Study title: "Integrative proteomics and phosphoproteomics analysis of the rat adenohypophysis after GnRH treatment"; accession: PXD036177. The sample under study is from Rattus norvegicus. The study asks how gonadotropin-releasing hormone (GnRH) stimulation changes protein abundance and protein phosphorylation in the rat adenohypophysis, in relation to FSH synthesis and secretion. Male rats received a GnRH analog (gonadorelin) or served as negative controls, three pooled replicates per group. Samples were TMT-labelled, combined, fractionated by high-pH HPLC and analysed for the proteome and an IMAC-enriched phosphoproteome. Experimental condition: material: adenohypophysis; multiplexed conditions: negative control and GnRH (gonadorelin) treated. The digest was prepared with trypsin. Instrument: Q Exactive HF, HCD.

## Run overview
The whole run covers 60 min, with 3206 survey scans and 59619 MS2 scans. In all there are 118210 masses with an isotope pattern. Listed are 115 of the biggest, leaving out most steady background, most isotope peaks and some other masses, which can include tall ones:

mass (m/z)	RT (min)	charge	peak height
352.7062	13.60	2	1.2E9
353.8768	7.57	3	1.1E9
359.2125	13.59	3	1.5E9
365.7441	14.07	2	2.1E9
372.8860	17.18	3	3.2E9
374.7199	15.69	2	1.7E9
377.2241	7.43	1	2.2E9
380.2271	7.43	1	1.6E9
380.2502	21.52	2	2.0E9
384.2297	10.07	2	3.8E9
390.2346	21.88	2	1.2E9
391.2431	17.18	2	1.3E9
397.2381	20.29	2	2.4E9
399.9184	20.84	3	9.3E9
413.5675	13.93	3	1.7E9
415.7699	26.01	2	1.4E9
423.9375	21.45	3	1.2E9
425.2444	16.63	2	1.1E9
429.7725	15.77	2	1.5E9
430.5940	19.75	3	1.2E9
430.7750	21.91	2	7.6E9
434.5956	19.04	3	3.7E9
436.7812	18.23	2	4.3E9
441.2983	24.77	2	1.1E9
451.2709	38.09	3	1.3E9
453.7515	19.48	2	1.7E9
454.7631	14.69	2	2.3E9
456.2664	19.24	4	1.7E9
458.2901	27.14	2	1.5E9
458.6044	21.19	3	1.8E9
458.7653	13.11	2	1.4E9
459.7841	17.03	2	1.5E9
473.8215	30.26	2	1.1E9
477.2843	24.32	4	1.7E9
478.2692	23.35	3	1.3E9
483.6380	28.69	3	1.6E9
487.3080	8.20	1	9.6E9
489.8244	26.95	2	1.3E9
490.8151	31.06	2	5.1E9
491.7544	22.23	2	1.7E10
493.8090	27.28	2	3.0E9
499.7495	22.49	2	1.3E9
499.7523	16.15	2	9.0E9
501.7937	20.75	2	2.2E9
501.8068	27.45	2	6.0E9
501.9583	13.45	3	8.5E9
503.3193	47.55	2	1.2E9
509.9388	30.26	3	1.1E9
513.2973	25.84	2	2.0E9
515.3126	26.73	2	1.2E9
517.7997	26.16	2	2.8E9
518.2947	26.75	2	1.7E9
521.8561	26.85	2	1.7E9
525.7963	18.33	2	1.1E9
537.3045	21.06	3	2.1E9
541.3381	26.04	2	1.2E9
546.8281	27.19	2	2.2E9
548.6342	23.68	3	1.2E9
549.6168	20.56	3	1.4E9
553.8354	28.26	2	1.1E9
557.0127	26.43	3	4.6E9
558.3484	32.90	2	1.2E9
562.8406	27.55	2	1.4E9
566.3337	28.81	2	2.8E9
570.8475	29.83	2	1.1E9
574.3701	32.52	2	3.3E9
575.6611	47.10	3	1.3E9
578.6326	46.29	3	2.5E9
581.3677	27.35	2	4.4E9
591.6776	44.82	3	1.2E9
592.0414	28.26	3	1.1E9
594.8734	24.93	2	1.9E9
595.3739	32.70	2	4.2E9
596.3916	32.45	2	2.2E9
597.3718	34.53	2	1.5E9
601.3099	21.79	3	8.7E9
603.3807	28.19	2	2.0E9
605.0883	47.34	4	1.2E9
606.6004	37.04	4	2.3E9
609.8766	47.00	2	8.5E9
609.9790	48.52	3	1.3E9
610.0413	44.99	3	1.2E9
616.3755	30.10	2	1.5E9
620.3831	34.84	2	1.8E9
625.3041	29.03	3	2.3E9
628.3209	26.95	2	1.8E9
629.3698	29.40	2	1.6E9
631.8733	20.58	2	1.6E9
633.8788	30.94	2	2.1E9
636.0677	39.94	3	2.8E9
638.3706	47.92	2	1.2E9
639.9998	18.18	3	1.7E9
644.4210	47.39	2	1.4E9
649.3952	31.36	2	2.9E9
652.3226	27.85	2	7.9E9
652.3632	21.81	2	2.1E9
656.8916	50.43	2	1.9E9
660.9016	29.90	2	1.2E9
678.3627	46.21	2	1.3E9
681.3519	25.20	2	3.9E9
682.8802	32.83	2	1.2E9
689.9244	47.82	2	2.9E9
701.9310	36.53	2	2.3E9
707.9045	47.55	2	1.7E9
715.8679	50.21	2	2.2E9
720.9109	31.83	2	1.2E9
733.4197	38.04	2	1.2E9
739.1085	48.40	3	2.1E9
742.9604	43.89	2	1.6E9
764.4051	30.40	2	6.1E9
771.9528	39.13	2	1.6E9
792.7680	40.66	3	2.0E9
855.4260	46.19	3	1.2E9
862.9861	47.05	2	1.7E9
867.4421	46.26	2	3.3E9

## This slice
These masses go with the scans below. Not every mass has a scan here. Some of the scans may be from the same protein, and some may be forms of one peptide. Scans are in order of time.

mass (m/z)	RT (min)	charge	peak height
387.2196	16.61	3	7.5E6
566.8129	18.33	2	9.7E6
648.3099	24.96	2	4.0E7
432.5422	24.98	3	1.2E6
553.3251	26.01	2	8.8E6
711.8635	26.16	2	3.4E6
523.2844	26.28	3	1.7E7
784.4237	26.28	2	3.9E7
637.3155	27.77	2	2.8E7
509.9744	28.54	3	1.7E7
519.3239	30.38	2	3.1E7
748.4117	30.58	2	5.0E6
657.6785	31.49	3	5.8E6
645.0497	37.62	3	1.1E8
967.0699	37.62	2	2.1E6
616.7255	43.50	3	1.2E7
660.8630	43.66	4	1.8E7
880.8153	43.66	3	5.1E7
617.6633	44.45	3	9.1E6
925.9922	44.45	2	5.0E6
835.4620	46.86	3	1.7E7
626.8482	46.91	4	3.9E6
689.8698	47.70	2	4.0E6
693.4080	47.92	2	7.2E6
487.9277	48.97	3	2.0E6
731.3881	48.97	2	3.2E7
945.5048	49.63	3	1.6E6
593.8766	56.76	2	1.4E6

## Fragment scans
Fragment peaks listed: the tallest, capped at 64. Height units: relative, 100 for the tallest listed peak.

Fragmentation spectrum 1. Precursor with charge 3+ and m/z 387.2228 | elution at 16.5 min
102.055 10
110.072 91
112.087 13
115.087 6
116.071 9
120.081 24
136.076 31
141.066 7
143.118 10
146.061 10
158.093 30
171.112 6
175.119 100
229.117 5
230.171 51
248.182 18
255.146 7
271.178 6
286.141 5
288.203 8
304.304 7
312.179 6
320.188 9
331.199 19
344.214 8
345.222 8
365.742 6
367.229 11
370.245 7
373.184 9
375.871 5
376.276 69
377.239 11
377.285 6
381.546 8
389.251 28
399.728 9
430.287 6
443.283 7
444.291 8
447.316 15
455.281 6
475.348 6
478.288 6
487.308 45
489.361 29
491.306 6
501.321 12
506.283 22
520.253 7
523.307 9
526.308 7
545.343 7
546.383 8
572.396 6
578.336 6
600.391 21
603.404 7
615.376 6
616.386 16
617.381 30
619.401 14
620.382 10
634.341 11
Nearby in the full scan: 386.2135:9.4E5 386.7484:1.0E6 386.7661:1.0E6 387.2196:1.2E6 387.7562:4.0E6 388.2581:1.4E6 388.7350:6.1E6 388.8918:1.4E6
Call: [+229.1629]-FEQHTIR, probability 75% or none of these, probability 25%
Source protein: Mitofusin-1 (Mfn1, Q8R4Z9), if the peptide is right
Annotated peaks: 102.055 -> imm(E) | 110.072 -> imm(H) | 112.087 -> imm(R-NH3) | 120.081 -> imm(F) | 158.093 -> y1-NH3 | 175.119 -> y1 | 230.171 -> intact tag | 255.146 -> y4-NH3^2 | 271.178 -> y2-NH3 | 288.203 -> y2 | 377.239 -> b1 | 381.546 -> parent-NH3^3 | 389.251 -> y3 | 478.288 -> a2 | 506.283 -> b2 | 526.308 -> y4 | 634.341 -> b3

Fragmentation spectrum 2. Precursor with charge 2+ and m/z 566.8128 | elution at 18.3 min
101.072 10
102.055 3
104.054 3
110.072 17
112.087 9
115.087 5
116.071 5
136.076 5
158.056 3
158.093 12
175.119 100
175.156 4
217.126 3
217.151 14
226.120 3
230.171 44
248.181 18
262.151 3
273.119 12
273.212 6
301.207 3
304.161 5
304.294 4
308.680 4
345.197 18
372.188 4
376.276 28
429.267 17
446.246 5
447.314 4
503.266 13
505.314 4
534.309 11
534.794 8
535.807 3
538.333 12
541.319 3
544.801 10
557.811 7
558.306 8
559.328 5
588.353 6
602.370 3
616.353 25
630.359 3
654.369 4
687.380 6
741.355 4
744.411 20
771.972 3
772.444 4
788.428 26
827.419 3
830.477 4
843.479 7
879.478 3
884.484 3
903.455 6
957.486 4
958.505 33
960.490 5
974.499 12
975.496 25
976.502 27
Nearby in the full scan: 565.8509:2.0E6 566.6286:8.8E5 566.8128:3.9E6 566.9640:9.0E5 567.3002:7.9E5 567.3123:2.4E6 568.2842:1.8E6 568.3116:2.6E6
Call: [+229.1629]-DTGIQVDR, probability 99%
Source protein: Nitric oxide synthase 1 (Nos1, P29476)
Annotated peaks: 101.072 -> imm(Q) | 112.087 -> imm(R-NH3) | 158.093 -> y1-NH3 | 175.119 -> y1 | 230.171 -> intact tag | 273.119 -> y2-NH3 | 345.197 -> b1 | 372.188 -> y3-NH3 | 446.246 -> b2 | 503.266 -> b3 | 557.811 -> parent-H2O^2 | 588.353 -> a4 | 616.353 -> b4 | 630.359 -> y5 | 687.380 -> y6 | 744.411 -> b5 | 788.428 -> y7 | 843.479 -> b6 | 958.505 -> b7

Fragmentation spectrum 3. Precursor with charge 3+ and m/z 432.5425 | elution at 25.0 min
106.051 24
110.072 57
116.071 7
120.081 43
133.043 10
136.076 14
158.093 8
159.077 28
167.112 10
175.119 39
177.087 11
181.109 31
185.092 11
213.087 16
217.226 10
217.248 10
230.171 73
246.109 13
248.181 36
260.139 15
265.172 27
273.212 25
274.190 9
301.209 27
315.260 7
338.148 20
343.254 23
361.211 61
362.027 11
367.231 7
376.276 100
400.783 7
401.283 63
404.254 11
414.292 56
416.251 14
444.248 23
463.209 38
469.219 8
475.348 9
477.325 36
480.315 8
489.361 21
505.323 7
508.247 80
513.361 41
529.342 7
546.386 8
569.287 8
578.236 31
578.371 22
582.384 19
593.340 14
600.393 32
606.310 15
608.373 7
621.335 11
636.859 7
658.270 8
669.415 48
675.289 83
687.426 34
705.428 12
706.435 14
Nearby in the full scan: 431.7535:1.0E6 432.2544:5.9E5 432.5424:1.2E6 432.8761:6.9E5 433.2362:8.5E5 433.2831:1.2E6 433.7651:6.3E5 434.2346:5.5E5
Call: [+229.1629]-MM[+15.9949]IPDC[+57.0215]QR, probability 99%
Source protein: Tubulin-specific chaperone A (Tbca, Q6PEC1)
Annotated peaks: 133.043 -> imm(C(cam)) | 158.093 -> y1-NH3 | 175.119 -> y1 | 230.171 -> intact tag | 338.148 -> y5^2 | 361.211 -> b1 | 444.248 -> b2-CH4SO | 463.209 -> y3 | 508.247 -> b2 | 578.236 -> y4 | 593.340 -> a3 | 621.335 -> b3 | 675.289 -> y5

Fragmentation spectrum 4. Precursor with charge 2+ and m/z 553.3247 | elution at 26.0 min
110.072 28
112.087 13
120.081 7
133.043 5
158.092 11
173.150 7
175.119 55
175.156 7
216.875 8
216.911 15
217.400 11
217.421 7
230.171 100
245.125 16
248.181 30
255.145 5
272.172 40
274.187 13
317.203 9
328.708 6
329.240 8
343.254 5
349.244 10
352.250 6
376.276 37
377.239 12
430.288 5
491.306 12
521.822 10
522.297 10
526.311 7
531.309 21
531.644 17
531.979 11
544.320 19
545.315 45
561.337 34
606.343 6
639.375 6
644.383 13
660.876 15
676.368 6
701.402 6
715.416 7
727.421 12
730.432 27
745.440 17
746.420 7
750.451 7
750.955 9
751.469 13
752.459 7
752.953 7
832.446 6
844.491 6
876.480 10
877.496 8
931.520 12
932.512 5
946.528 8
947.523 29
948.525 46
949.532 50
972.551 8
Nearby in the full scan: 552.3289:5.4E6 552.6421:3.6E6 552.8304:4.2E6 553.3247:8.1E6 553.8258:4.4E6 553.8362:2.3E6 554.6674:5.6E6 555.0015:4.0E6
Call: [+229.1629]-SLDVTVSR, probability 99%
Source protein: DNA-dependent protein kinase catalytic subunit (Prkdc, D3ZTN0)
Annotated peaks: 112.087 -> imm(R-NH3) | 158.092 -> y1-NH3 | 175.119 -> y1 | 230.171 -> intact tag | 245.125 -> y2-NH3 | 317.203 -> b1 | 430.288 -> b2 | 544.320 -> parent-H2O^2 | 545.315 -> b3 | 561.337 -> y5 | 644.383 -> b4 | 676.368 -> y6 | 727.421 -> b5-H2O

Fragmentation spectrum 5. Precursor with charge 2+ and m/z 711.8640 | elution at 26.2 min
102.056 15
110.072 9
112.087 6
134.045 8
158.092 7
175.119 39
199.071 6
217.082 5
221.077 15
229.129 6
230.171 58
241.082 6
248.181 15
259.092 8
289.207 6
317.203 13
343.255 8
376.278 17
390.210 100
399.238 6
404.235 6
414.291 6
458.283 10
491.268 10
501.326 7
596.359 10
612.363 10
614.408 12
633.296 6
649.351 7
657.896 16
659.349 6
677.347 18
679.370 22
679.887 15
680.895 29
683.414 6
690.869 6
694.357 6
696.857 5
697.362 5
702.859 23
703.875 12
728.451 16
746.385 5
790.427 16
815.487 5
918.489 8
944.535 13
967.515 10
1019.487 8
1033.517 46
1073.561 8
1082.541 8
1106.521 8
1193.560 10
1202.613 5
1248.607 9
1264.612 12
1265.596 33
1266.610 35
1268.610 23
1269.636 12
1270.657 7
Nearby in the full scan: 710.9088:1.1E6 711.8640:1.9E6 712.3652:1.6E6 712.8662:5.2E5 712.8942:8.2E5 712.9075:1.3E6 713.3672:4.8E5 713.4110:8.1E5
Call: [+229.1629]-SSSWLQDGSAR, probability 99%
Source protein: Ribosomal protein S6 kinase (Rps6ka4, D3ZSB7)
Annotated peaks: 112.087 -> imm(R-NH3) | 158.092 -> y1-NH3 | 175.119 -> y1 | 229.129 -> y2-NH3 | 230.171 -> intact tag | 289.207 -> a1 | 317.203 -> b1 | 390.210 -> y4 | 404.235 -> b2 | 491.268 -> b3 | 633.296 -> y6 | 649.351 -> a4 | 677.347 -> b4 | 702.859 -> parent-H2O^2 | 746.385 -> y7 | 790.427 -> b5 | 918.489 -> b6 | 1019.487 -> y9 | 1033.517 -> b7 | 1106.521 -> y10 | 1248.607 -> b10

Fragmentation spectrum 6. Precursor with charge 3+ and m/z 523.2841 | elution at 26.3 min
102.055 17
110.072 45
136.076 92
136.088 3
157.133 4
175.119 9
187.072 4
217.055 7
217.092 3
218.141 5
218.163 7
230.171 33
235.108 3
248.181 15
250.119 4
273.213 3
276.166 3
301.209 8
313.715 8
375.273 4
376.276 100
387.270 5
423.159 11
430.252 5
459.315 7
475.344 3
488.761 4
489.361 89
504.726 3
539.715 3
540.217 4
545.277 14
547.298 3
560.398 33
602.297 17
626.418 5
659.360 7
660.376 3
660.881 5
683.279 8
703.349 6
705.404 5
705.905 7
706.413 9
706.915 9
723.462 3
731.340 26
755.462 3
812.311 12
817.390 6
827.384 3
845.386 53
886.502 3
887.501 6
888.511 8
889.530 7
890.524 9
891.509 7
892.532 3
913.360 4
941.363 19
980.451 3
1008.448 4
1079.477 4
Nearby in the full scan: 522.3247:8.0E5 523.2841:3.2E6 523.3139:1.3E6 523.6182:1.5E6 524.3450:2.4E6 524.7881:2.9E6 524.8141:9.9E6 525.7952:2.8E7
Call: [+229.1629]-AEDGENYAIK[+229.1629], probability 99%
Source protein: Tubulin-specific chaperone A (Tbca, Q6PEC1)
Annotated peaks: 102.055 -> imm(E) | 136.076 -> imm(Y) | 187.072 -> int GE | 230.171 -> intact tag | 235.108 -> int YA | 273.213 -> a1 | 301.209 -> b1 | 376.276 -> y1 | 430.252 -> b2 | 489.361 -> y2 | 545.277 -> b3 | 560.398 -> y3 | 602.297 -> b4 | 703.349 -> a5 | 723.462 -> y4 | 731.340 -> b5 | 817.390 -> a6 | 845.386 -> b6 | 980.451 -> a7 | 1008.448 -> b7 | 1079.477 -> b8

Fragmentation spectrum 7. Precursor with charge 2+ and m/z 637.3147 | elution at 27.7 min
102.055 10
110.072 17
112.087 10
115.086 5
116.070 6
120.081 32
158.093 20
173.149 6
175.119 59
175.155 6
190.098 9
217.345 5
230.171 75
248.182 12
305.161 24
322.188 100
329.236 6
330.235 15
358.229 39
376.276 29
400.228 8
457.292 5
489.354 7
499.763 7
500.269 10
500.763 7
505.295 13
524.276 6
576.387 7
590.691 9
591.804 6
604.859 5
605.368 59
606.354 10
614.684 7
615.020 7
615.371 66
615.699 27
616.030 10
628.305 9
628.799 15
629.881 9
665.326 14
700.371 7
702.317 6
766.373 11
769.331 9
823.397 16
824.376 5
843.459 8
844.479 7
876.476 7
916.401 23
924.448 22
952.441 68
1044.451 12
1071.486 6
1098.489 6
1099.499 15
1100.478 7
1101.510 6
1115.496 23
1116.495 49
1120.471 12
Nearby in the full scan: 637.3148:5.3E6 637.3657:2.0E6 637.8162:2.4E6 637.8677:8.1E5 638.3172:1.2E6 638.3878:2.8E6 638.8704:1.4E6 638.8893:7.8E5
Call: [+229.1629]-QFC[+57.0215]TGEFR, probability 99%
Source protein: Peptidyl-prolyl cis-trans isomerase (Ppih, A6JZN2)
Annotated peaks: 102.055 -> imm(E) | 112.087 -> imm(R-NH3) | 120.081 -> imm(F) | 158.093 -> y1-NH3 | 175.119 -> y1 | 230.171 -> intact tag | 305.161 -> y2-NH3 | 322.188 -> y2 | 330.235 -> a1 | 358.229 -> b1 | 505.295 -> b2 | 628.305 -> parent-H2O^2 | 628.799 -> parent-NH3^2 | 665.326 -> b3 | 766.373 -> b4 | 769.331 -> y6 | 823.397 -> b5 | 916.401 -> y7 | 924.448 -> a6 | 952.441 -> b6 | 1099.499 -> b7

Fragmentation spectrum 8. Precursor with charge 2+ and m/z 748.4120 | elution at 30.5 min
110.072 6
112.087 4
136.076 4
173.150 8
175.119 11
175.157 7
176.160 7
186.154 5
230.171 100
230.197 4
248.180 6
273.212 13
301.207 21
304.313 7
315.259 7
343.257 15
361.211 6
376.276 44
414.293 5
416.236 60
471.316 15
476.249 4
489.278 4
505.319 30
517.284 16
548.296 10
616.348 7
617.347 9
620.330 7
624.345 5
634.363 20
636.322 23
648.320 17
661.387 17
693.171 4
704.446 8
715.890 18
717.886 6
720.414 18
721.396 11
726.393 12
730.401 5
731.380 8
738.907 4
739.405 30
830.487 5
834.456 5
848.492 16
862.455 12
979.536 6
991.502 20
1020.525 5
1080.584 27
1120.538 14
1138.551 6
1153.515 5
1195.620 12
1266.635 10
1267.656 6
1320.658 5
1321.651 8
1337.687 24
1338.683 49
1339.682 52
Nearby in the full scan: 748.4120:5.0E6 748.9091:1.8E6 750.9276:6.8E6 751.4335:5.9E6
Call: [+229.1629]-ADTMTLEEK[+229.1629], probability 99%
Source protein: Neuronal-specific septin-3 (Septin3, Q9WU34)
Annotated peaks: 230.171 -> intact tag | 273.212 -> a1 | 301.207 -> b1 | 376.276 -> y1 | 416.236 -> b2 | 505.319 -> y2 | 517.284 -> b3 | 616.348 -> y3-H2O | 620.330 -> a4 | 634.363 -> y3 | 648.320 -> b4 | 739.405 -> parent-H2O^2 | 830.487 -> y5-H2O | 834.456 -> a6 | 848.492 -> y5 | 862.455 -> b6 | 979.536 -> y6 | 991.502 -> b7 | 1080.584 -> y7 | 1120.538 -> b8 | 1195.620 -> y8

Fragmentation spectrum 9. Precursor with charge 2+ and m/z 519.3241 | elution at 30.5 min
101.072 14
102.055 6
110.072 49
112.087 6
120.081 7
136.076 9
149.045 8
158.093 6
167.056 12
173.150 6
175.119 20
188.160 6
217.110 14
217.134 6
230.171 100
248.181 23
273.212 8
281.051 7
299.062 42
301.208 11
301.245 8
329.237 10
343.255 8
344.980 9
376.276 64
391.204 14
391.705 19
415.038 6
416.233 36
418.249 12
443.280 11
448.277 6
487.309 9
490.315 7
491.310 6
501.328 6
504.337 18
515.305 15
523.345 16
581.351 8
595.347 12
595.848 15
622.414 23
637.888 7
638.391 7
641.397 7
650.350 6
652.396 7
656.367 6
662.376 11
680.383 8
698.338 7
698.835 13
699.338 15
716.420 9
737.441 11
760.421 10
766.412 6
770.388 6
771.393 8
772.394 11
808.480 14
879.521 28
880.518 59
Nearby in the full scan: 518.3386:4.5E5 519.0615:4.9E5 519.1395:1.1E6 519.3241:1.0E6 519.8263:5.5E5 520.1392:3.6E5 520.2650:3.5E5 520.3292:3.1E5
Call: no confident match

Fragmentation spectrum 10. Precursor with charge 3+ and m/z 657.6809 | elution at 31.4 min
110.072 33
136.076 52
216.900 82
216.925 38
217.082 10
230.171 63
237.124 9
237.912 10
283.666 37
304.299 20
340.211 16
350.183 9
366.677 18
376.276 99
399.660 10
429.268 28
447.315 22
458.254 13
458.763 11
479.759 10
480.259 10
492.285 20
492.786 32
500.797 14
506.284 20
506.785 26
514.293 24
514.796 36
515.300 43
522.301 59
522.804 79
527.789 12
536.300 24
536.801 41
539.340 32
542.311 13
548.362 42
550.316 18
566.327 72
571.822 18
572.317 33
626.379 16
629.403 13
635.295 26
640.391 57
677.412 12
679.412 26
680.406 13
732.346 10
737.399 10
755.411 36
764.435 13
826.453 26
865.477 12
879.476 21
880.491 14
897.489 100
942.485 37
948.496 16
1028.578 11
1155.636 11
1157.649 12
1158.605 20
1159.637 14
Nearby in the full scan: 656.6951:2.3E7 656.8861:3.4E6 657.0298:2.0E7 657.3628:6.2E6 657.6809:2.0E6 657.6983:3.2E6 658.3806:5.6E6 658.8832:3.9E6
Call: [+229.1629]-M[+15.9949]EEPPIYTSETAK[+229.1629] with an M+1 precursor, probability 99%
Source protein: Cilia- and flagella-associated protein 36 (Cfap36, Q4V8E4)
Annotated peaks: 136.076 -> imm(Y) | 230.171 -> intact tag | 376.276 -> y1 | 447.315 -> y2 | 548.362 -> y3 | 635.295 -> b3 | 677.412 -> y4 | 732.346 -> b4 | 764.435 -> y5 | 865.477 -> y6 | 942.485 -> b6

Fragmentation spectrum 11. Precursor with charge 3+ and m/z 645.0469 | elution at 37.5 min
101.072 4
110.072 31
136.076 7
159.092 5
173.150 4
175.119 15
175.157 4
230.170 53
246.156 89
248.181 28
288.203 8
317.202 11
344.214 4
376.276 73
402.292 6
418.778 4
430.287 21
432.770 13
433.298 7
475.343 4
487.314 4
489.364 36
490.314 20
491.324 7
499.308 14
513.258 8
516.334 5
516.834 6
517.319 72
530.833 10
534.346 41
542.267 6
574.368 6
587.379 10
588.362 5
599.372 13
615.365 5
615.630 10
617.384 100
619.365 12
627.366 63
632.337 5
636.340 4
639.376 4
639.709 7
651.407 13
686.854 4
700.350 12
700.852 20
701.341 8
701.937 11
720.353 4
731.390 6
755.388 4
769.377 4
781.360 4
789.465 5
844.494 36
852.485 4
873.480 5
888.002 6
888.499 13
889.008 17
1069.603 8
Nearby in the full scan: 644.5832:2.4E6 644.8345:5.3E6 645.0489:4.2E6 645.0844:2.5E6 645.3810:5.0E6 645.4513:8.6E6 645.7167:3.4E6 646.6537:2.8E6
Call: [+229.1629]-NYK[+229.1629]PVLQTIGDAR, probability 99%
Source protein: Neutral cholesterol ester hydrolase 1 (Nceh1, B2GV54)
Annotated peaks: 101.072 -> imm(Q) | 136.076 -> imm(Y) | 175.119 -> y1 | 230.170 -> intact tag | 246.156 -> y2 | 344.214 -> b1 | 432.770 -> b3^2 | 530.833 -> b5^2 | 587.379 -> b6^2 | 632.337 -> y6 | 639.376 -> parent-NH3^3 | 639.709 -> parent-NH3^3 M+1 | 651.407 -> b7^2 | 844.494 -> b11^2 | 873.480 -> y8 | 1069.603 -> y10

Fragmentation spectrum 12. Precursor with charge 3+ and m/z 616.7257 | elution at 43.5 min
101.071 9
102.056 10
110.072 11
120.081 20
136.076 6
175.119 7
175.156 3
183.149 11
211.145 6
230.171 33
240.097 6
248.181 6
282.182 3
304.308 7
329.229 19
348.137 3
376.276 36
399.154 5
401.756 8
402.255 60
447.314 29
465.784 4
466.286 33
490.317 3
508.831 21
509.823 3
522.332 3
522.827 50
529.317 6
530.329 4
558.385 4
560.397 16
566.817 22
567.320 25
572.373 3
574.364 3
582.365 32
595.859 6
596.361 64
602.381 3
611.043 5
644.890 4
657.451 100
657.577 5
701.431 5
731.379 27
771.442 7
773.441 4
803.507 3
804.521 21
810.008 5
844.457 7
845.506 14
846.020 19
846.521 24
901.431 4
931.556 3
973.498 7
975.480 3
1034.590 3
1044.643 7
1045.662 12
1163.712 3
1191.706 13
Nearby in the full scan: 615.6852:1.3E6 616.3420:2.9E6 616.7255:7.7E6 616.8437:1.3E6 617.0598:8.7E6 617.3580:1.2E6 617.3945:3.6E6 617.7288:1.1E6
Call: [+229.1629]-TK[+229.1629]DQLFPLAK[+229.1629], probability 99%
Source protein: Nitric oxide synthase 1 (Nos1, P29476)
Annotated peaks: 101.071 -> imm(Q) | 120.081 -> imm(F) | 183.149 -> int PL-CO | 211.145 -> int PL | 230.171 -> intact tag | 282.182 -> int PLA | 329.229 -> y4^2 | 376.276 -> y1 | 402.255 -> b3^2 | 447.314 -> y2 | 466.286 -> b4^2 | 522.827 -> b5^2 | 560.397 -> y3 | 596.361 -> b6^2 | 611.043 -> parent-NH3^3 | 644.890 -> b7^2 | 657.451 -> y4 | 701.431 -> b8^2 | 803.507 -> b3 | 804.521 -> y5 | 931.556 -> b4 | 1044.643 -> b5 | 1045.662 -> y7 | 1191.706 -> b6

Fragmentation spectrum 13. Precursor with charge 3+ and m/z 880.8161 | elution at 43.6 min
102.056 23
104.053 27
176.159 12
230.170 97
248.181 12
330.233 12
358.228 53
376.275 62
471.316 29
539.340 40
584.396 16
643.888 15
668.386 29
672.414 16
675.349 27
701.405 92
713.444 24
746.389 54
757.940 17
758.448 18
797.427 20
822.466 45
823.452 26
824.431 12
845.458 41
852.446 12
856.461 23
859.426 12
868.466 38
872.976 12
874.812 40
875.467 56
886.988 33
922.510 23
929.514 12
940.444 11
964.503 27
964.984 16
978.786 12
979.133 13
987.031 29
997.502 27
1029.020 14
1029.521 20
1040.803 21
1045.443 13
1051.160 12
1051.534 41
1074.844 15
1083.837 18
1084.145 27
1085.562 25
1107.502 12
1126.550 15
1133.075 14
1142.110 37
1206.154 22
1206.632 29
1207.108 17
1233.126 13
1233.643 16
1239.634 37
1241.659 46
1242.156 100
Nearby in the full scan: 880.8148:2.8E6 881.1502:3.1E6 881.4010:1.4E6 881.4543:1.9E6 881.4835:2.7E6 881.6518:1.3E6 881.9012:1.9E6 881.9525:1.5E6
Call: [+229.1629]-QILESEK[+229.1629]DLEEAEEYK[+229.1629], probability 99%
Source protein: Tubulin-specific chaperone A (Tbca, Q6PEC1)
Annotated peaks: 102.056 -> imm(E) | 230.170 -> intact tag | 330.233 -> a1 | 358.228 -> b1 | 376.275 -> y1 | 471.316 -> b2 | 539.340 -> y2 | 584.396 -> b3 | 643.888 -> b7^2 | 668.386 -> y3 | 701.405 -> b8^2 | 713.444 -> b4 | 757.940 -> b9^2 | 758.448 -> b9^2 M+1 | 797.427 -> y4 | 822.466 -> b10^2 | 856.461 -> y10^2 | 868.466 -> y5 | 874.812 -> parent-H2O^3 | 886.988 -> b11^2 | 922.510 -> b12^2 | 929.514 -> b6 | 964.503 -> y12^2 | 987.031 -> b13^2 | 997.502 -> y6 | 1029.020 -> y13^2 | 1029.521 -> y13^2 M+1 | 1051.534 -> b14^2 | 1085.562 -> y14^2 | 1126.550 -> y7 | 1133.075 -> b15^2 | 1142.110 -> y15^2 | 1239.634 -> y8

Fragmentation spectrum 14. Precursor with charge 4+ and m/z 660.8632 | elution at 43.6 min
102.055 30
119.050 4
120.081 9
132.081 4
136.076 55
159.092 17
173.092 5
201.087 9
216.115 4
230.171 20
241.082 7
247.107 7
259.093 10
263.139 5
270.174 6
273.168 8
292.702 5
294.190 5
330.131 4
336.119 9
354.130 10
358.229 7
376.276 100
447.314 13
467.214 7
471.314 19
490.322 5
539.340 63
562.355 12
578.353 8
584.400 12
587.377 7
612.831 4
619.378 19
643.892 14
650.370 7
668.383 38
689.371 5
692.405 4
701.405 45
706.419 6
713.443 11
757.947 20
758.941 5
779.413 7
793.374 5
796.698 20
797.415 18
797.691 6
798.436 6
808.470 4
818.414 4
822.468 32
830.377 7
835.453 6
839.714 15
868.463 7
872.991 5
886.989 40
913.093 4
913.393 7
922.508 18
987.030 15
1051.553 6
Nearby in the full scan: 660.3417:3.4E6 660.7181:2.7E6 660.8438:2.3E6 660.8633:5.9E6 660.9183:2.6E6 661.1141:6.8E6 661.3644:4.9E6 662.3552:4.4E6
The same neutral mass as scan 13, at another charge and at about the same time. Recurring here: that scan's b11^2, b12^2, b13^2, b14^2, y1, y2, y3 and y5.
Call: [+229.1629]-QILESEK[+229.1629]DLEEAEEYK[+229.1629], probability 99%
Source protein: Tubulin-specific chaperone A (Tbca, Q6PEC1)
Annotated peaks: 102.055 -> imm(E) | 136.076 -> imm(Y) | 173.092 -> int EA-CO | 201.087 -> int EA | 230.171 -> intact tag | 241.082 -> int EE-H2O | 259.093 -> int EE | 270.174 -> y2^2 | 330.131 -> int EEA | 358.229 -> b1 | 376.276 -> y1 | 471.314 -> b2 | 539.340 -> y2 | 584.400 -> b3 | 643.892 -> b7^2 | 650.370 -> y3-H2O | 668.383 -> y3 | 689.371 -> int SEK[+229.1629]D | 692.405 -> b8-H2O^2 | 701.405 -> b8^2 | 713.443 -> b4 | 757.947 -> b9^2 | 779.413 -> y4-H2O | 822.468 -> b10^2 | 868.463 -> y5 | 886.989 -> b11^2 | 922.508 -> b12^2 | 987.030 -> b13^2 | 1051.553 -> b14^2

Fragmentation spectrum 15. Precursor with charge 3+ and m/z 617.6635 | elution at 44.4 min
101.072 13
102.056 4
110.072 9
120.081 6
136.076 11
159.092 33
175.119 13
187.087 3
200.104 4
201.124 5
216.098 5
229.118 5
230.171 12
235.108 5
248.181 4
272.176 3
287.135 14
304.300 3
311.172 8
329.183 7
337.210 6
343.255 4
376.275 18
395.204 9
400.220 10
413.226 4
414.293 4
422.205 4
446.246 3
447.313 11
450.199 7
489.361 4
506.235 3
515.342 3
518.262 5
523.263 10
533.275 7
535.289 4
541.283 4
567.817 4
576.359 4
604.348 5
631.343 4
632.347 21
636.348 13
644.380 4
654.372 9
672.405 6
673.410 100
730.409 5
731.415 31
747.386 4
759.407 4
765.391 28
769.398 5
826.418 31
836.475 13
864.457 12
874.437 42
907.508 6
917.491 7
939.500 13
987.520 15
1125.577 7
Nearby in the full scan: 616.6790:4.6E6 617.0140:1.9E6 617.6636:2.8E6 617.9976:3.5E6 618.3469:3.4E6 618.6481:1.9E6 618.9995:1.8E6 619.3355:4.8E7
Call: [+229.1629]-IATEDDLVEIQGYR, probability 99%
Source protein: Mitofusin-1 (Mfn1, Q8R4Z9)
Annotated peaks: 101.072 -> imm(Q) | 102.056 -> imm(E) | 136.076 -> imm(Y) | 175.119 -> y1 | 230.171 -> intact tag | 343.255 -> b1 | 395.204 -> y3 | 414.293 -> b2 | 506.235 -> y4-NH3 | 515.342 -> b3 | 523.263 -> y4 | 636.348 -> y5 | 644.380 -> b4 | 731.415 -> a5 | 747.386 -> y6-H2O | 759.407 -> b5 | 765.391 -> y6 | 864.457 -> y7 | 874.437 -> b6 | 987.520 -> b7

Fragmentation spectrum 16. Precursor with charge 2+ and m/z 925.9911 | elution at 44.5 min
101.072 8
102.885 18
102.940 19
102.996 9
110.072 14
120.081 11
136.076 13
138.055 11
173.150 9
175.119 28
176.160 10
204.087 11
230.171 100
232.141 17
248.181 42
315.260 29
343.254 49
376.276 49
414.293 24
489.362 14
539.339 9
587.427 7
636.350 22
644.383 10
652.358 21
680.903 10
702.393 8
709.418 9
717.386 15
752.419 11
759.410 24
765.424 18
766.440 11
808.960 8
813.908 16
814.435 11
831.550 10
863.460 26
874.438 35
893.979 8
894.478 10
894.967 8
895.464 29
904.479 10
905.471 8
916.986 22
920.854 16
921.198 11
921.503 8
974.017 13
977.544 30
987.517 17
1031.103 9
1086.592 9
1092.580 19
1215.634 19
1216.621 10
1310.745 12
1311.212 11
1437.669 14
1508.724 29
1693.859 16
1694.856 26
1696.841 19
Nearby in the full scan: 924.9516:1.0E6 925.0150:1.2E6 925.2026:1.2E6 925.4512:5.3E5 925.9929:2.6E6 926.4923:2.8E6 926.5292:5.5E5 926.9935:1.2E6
Same neutral mass as scan 15, in a different charge state and at about the same time. Recurring here: scan 15's b1, b2, b4, b5, b6, b7, y1 and y5.
Call: [+229.1629]-IATEDDLVEIQGYR, probability 99%
Source protein: Mitofusin-1 (Mfn1, Q8R4Z9)
Annotated peaks: 101.072 -> imm(Q) | 136.076 -> imm(Y) | 175.119 -> y1 | 230.171 -> intact tag | 315.260 -> a1 | 343.254 -> b1 | 414.293 -> b2 | 636.350 -> y5 | 644.383 -> b4 | 759.410 -> b5 | 874.438 -> b6 | 916.986 -> parent-H2O^2 | 977.544 -> y8 | 987.517 -> b7 | 1086.592 -> b8 | 1092.580 -> y9 | 1215.634 -> b9 | 1508.724 -> y13

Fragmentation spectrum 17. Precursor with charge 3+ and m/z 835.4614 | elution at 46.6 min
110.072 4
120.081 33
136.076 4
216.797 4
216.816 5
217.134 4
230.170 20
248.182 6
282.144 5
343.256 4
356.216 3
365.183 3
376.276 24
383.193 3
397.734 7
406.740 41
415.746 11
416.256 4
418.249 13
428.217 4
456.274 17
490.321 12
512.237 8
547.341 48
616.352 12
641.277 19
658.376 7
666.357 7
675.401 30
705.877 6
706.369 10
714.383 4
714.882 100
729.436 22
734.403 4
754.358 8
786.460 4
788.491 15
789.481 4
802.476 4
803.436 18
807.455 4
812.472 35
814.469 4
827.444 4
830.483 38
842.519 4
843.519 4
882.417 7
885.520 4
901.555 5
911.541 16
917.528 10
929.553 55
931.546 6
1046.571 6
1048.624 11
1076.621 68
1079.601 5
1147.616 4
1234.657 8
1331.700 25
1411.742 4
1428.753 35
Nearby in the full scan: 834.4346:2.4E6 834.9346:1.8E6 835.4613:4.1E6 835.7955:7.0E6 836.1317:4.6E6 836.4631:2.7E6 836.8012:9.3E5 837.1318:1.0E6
Call: [+229.1629]-STPTLTVFPPSTEELQGNK[+229.1629], probability 99%
Source protein: Ig lambda-2 chain C region (P20767)
Annotated peaks: 120.081 -> imm(F) | 230.170 -> intact tag | 282.144 -> int PPS | 376.276 -> y1 | 383.193 -> int PPST | 418.249 -> b2 | 428.217 -> int ELQG | 490.321 -> y2 | 512.237 -> int PPSTE | 547.341 -> y3 | 616.352 -> b4 | 641.277 -> int PPSTEE | 658.376 -> y4-NH3 | 666.357 -> y10^2 | 675.401 -> y4 | 705.877 -> y11-H2O^2 | 706.369 -> y11-NH3^2 | 714.882 -> y11^2 | 729.436 -> b5 | 788.491 -> y5 | 812.472 -> b6-H2O | 830.483 -> b6 | 901.555 -> a7 | 911.541 -> b7-H2O | 917.528 -> y6 | 929.553 -> b7 | 1046.571 -> y7 | 1048.624 -> a8 | 1076.621 -> b8 | 1147.616 -> y8 | 1234.657 -> y9 | 1331.700 -> y10 | 1411.742 -> y11-NH3 | 1428.753 -> y11

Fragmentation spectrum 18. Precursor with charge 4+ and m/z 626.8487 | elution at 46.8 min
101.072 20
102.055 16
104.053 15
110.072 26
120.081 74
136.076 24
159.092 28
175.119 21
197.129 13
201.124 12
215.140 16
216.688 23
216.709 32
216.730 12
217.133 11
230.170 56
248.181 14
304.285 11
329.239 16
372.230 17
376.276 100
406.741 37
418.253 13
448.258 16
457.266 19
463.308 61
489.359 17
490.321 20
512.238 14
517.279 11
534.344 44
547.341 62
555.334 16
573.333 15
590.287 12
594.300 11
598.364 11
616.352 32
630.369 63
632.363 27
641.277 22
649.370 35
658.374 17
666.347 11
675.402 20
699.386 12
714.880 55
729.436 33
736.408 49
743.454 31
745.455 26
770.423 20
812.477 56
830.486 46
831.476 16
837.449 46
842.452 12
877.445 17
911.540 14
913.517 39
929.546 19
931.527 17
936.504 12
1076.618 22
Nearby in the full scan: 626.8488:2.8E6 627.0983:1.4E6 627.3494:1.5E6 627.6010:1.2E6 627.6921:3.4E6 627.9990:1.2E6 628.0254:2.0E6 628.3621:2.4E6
The same neutral mass as scan 17, in a different charge state and at about the same time. Recurring here: scan 17's b7, b8, y1, y2, y3, y4, y10^2 and y11^2.
Call: [+229.1629]-STPTLTVFPPSTEELQGNK[+229.1629], probability 99%
Source protein: Ig lambda-2 chain C region (P20767)
Annotated peaks: 101.072 -> imm(Q) | 102.055 -> imm(E) | 120.081 -> imm(F) | 230.170 -> intact tag | 376.276 -> y1 | 418.253 -> b2 | 490.321 -> y2 | 512.238 -> int PPSTE | 547.341 -> y3 | 616.352 -> b4 | 641.277 -> int PPSTEE | 658.374 -> y4-NH3 | 666.347 -> y10^2 | 675.402 -> y4 | 714.880 -> y11^2 | 729.436 -> b5 | 812.477 -> b6-H2O | 830.486 -> b6 | 911.540 -> b7-H2O | 929.546 -> b7 | 936.504 -> y15-NH3^2 | 1076.618 -> b8

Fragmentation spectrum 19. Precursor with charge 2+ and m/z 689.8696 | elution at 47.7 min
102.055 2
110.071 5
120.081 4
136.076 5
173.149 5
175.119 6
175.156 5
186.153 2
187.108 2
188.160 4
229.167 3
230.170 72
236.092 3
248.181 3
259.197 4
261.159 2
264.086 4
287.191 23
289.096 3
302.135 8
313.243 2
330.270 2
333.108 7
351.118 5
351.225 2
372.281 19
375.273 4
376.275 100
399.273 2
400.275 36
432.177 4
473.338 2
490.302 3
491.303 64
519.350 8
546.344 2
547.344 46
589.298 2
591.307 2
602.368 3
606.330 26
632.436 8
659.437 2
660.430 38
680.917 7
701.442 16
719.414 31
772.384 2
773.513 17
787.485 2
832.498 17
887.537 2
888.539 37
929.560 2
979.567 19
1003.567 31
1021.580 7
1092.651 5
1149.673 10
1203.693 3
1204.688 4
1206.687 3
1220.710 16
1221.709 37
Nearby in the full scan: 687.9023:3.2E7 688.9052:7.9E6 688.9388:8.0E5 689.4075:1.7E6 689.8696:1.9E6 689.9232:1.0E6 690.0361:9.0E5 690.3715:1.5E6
Call: no reliable match
Part of the spectrum fits: [+229.1629]-GLFIIDDK[+229.1629]/2 at m/z 689.92, with 376.275 -> y1 | 400.275 -> b2 | 491.303 -> y2 | 547.344 -> b3 | 606.330 -> y3 | 660.430 -> b4 | 719.414 -> y4 | 773.513 -> b5 | 832.498 -> y5 | 888.539 -> b6 | 979.567 -> y6 | 1003.567 -> b7 | 1092.651 -> y7

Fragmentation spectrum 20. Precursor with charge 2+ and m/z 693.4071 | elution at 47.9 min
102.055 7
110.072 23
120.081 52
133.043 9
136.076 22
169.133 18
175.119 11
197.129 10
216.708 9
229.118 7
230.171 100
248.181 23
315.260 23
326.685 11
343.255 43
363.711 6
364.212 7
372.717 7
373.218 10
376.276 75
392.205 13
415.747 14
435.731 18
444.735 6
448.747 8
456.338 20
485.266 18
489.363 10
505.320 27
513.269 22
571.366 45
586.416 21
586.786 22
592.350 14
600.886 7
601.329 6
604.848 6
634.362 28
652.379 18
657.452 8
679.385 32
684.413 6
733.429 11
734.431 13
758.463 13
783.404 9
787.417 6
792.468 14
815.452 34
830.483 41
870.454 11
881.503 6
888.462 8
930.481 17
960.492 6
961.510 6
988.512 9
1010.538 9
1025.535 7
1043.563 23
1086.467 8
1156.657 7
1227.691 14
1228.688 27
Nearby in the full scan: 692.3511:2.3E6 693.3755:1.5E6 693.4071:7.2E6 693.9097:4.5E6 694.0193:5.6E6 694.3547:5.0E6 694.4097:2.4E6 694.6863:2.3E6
Call: [+229.1629]-IIDYFEK[+229.1629], probability 50% or [+229.1629]-LIDYFEK[+229.1629], probability 50%
These differ only by I and L, which have the same mass.
Source protein: ATP-binding cassette subfamily C member 4 (Abcc4, F1M3J4) (or a close relative)
Annotated peaks for the leading candidate: 102.055 -> imm(E) | 120.081 -> imm(F) | 136.076 -> imm(Y) | 230.171 -> intact tag | 315.260 -> a1 | 343.255 -> b1 | 376.276 -> y1 | 456.338 -> b2 | 505.320 -> y2 | 571.366 -> b3 | 734.431 -> b4 | 815.452 -> y4 | 881.503 -> b5 | 930.481 -> y5 | 1010.538 -> b6 | 1043.563 -> y6

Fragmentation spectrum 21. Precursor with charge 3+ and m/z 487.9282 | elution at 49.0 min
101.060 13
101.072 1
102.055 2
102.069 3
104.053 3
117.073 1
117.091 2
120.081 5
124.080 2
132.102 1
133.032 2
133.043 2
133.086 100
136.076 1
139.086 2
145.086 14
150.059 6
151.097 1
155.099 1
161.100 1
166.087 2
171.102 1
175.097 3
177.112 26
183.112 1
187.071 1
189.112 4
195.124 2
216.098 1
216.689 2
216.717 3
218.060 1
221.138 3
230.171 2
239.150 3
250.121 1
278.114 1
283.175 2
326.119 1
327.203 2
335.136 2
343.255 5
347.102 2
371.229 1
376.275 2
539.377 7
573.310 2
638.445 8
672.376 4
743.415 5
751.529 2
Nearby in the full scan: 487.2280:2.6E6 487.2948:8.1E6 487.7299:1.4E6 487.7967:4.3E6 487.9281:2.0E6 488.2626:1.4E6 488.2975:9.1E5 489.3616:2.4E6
Call: [+229.1629]-LPVVISQC[+57.0215]GEM, probability 90%
Source protein: Peptidyl-prolyl cis-trans isomerase (Ppih, A6JZN2)
Annotated peaks: 101.072 -> imm(Q) | 102.055 -> imm(E) | 104.053 -> imm(M) | 133.043 -> imm(C(cam)) | 150.059 -> y1 | 230.171 -> intact tag | 343.255 -> b1 | 539.377 -> b3 | 638.445 -> b4 | 751.529 -> b5

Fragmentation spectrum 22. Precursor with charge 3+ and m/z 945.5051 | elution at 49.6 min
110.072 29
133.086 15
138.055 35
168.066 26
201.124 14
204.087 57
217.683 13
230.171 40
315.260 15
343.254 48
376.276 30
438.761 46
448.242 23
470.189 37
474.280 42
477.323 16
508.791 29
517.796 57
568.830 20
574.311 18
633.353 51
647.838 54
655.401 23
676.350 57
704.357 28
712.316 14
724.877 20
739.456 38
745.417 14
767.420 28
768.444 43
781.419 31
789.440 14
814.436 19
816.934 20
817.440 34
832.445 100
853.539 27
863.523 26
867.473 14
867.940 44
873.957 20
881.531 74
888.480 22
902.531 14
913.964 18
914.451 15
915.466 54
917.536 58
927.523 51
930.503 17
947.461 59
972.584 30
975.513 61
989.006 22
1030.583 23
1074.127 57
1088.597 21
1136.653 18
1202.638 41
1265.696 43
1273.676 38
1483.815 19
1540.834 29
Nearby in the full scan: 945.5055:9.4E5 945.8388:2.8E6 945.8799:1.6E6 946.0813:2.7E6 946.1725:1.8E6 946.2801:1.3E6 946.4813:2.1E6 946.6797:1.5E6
Call: [+229.1629]-IPGLEHASMEGPIANLSALGTEELR, probability 99%
Source protein: Cilia- and flagella-associated protein 36 (Cfap36, Q4V8E4)
Annotated peaks: 110.072 -> imm(H) | 230.171 -> intact tag | 315.260 -> a1 | 343.254 -> b1 | 438.761 -> b6^2 | 474.280 -> b7^2 | 508.791 -> b8-H2O^2 | 517.796 -> b8^2 | 574.311 -> b9-H2O^2 | 647.838 -> b10^2 | 676.350 -> b11^2 | 704.357 -> y6 | 724.877 -> b12^2 | 739.456 -> b5 | 781.419 -> b13^2 | 816.934 -> b14^2 | 817.440 -> y7 | 873.957 -> b15^2 | 888.480 -> y8 | 930.503 -> b16^2 | 975.513 -> y9 | 1088.597 -> y10 | 1202.638 -> y11 | 1273.676 -> y12 | 1483.815 -> y14 | 1540.834 -> y15

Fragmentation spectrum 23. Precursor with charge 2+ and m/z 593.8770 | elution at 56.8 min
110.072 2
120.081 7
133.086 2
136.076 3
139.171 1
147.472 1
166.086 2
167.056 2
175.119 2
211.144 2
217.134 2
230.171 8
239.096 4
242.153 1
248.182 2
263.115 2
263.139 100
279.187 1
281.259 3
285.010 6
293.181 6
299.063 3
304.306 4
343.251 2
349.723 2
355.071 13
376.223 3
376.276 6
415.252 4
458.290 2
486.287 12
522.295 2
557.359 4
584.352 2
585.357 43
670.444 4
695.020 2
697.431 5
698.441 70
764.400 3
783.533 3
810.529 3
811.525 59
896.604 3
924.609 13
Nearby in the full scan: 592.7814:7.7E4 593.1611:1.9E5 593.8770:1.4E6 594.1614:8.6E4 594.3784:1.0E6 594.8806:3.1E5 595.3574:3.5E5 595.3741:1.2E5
Call: [+229.1629]-GQAVILLPF, probability 99%
Source protein: DNA-dependent protein kinase catalytic subunit (Prkdc, D3ZTN0)
Annotated peaks: 120.081 -> imm(F) | 166.086 -> y1 | 211.144 -> int LP | 230.171 -> intact tag | 263.139 -> y2 | 376.223 -> y3 | 415.252 -> b2 | 458.290 -> a3 | 486.287 -> b3 | 557.359 -> a4 | 585.357 -> b4 | 670.444 -> a5 | 698.441 -> b5 | 783.533 -> a6 | 811.525 -> b6 | 924.609 -> b7

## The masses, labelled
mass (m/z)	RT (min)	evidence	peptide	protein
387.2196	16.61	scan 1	[+229.1629]-FEQHTIR (uncertain)	Mfn1, if the peptide is right
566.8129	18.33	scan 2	[+229.1629]-DTGIQVDR	Nos1
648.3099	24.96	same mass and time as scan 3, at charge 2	[+229.1629]-MM[+15.9949]IPDC[+57.0215]QR	Tbca
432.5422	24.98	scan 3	[+229.1629]-MM[+15.9949]IPDC[+57.0215]QR	Tbca
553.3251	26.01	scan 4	[+229.1629]-SLDVTVSR	Prkdc
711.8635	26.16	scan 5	[+229.1629]-SSSWLQDGSAR	Rps6ka4
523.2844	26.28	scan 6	[+229.1629]-AEDGENYAIK[+229.1629]	Tbca
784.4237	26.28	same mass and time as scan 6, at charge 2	[+229.1629]-AEDGENYAIK[+229.1629]	Tbca
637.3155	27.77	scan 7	[+229.1629]-QFC[+57.0215]TGEFR	Ppih
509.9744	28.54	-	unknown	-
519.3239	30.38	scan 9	unknown	-
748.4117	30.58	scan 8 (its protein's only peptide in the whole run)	[+229.1629]-ADTMTLEEK[+229.1629]	Septin3 (rests on one peptide)
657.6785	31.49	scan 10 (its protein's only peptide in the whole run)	[+229.1629]-M[+15.9949]EEPPIYTSETAK[+229.1629] with an M+1 precursor	Cfap36 (rests on one peptide)
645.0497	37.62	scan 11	[+229.1629]-NYK[+229.1629]PVLQTIGDAR	Nceh1
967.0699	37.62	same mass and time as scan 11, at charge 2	[+229.1629]-NYK[+229.1629]PVLQTIGDAR	Nceh1
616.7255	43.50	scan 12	[+229.1629]-TK[+229.1629]DQLFPLAK[+229.1629]	Nos1
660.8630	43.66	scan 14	[+229.1629]-QILESEK[+229.1629]DLEEAEEYK[+229.1629]	Tbca
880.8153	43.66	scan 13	[+229.1629]-QILESEK[+229.1629]DLEEAEEYK[+229.1629]	Tbca
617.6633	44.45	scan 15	[+229.1629]-IATEDDLVEIQGYR	Mfn1
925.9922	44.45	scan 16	[+229.1629]-IATEDDLVEIQGYR	Mfn1
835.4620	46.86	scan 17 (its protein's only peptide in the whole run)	[+229.1629]-STPTLTVFPPSTEELQGNK[+229.1629]	Ig lambda-2 chain C region (P20767) (rests on one peptide)
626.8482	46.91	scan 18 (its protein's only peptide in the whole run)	[+229.1629]-STPTLTVFPPSTEELQGNK[+229.1629]	Ig lambda-2 chain C region (P20767) (rests on one peptide)
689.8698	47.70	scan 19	unknown	-
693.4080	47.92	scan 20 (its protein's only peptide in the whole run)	[+229.1629]-IIDYFEK[+229.1629] (I or L uncertain)	Abcc4 (or a close relative) (rests on one peptide)
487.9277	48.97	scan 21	[+229.1629]-LPVVISQC[+57.0215]GEM	Ppih
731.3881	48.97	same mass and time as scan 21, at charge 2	[+229.1629]-LPVVISQC[+57.0215]GEM	Ppih
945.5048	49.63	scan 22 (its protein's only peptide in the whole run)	[+229.1629]-IPGLEHASMEGPIANLSALGTEELR	Cfap36 (rests on one peptide)
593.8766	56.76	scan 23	[+229.1629]-GQAVILLPF	Prkdc

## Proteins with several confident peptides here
- Scans 2 and 12: 2 peptides of Nitric oxide synthase 1 (Nos1, P29476). These scans cover residues 230-237 and 350-359 of its 1429 residues.
- Scans 3, 6, 13 and 14: 3 peptides of Tubulin-specific chaperone A (Tbca, Q6PEC1). These scans cover residues 42-51, 62-69 and 80-95 of its 108 residues.
- Scans 4 and 23: 2 peptides of DNA-dependent protein kinase catalytic subunit (Prkdc, D3ZTN0). These scans cover residues 1571-1578 and 1687-1695 of its 4126 residues.
- Scans 7 and 21: 2 peptides of Peptidyl-prolyl cis-trans isomerase (Ppih, A6JZN2). These scans cover residues 45-52 and 167-177 of its 177 residues.
- Scans 10 and 22: 2 peptides of Cilia- and flagella-associated protein 36 (Cfap36, Q4V8E4). These scans cover residues 185-197 and 247-271 of its 343 residues.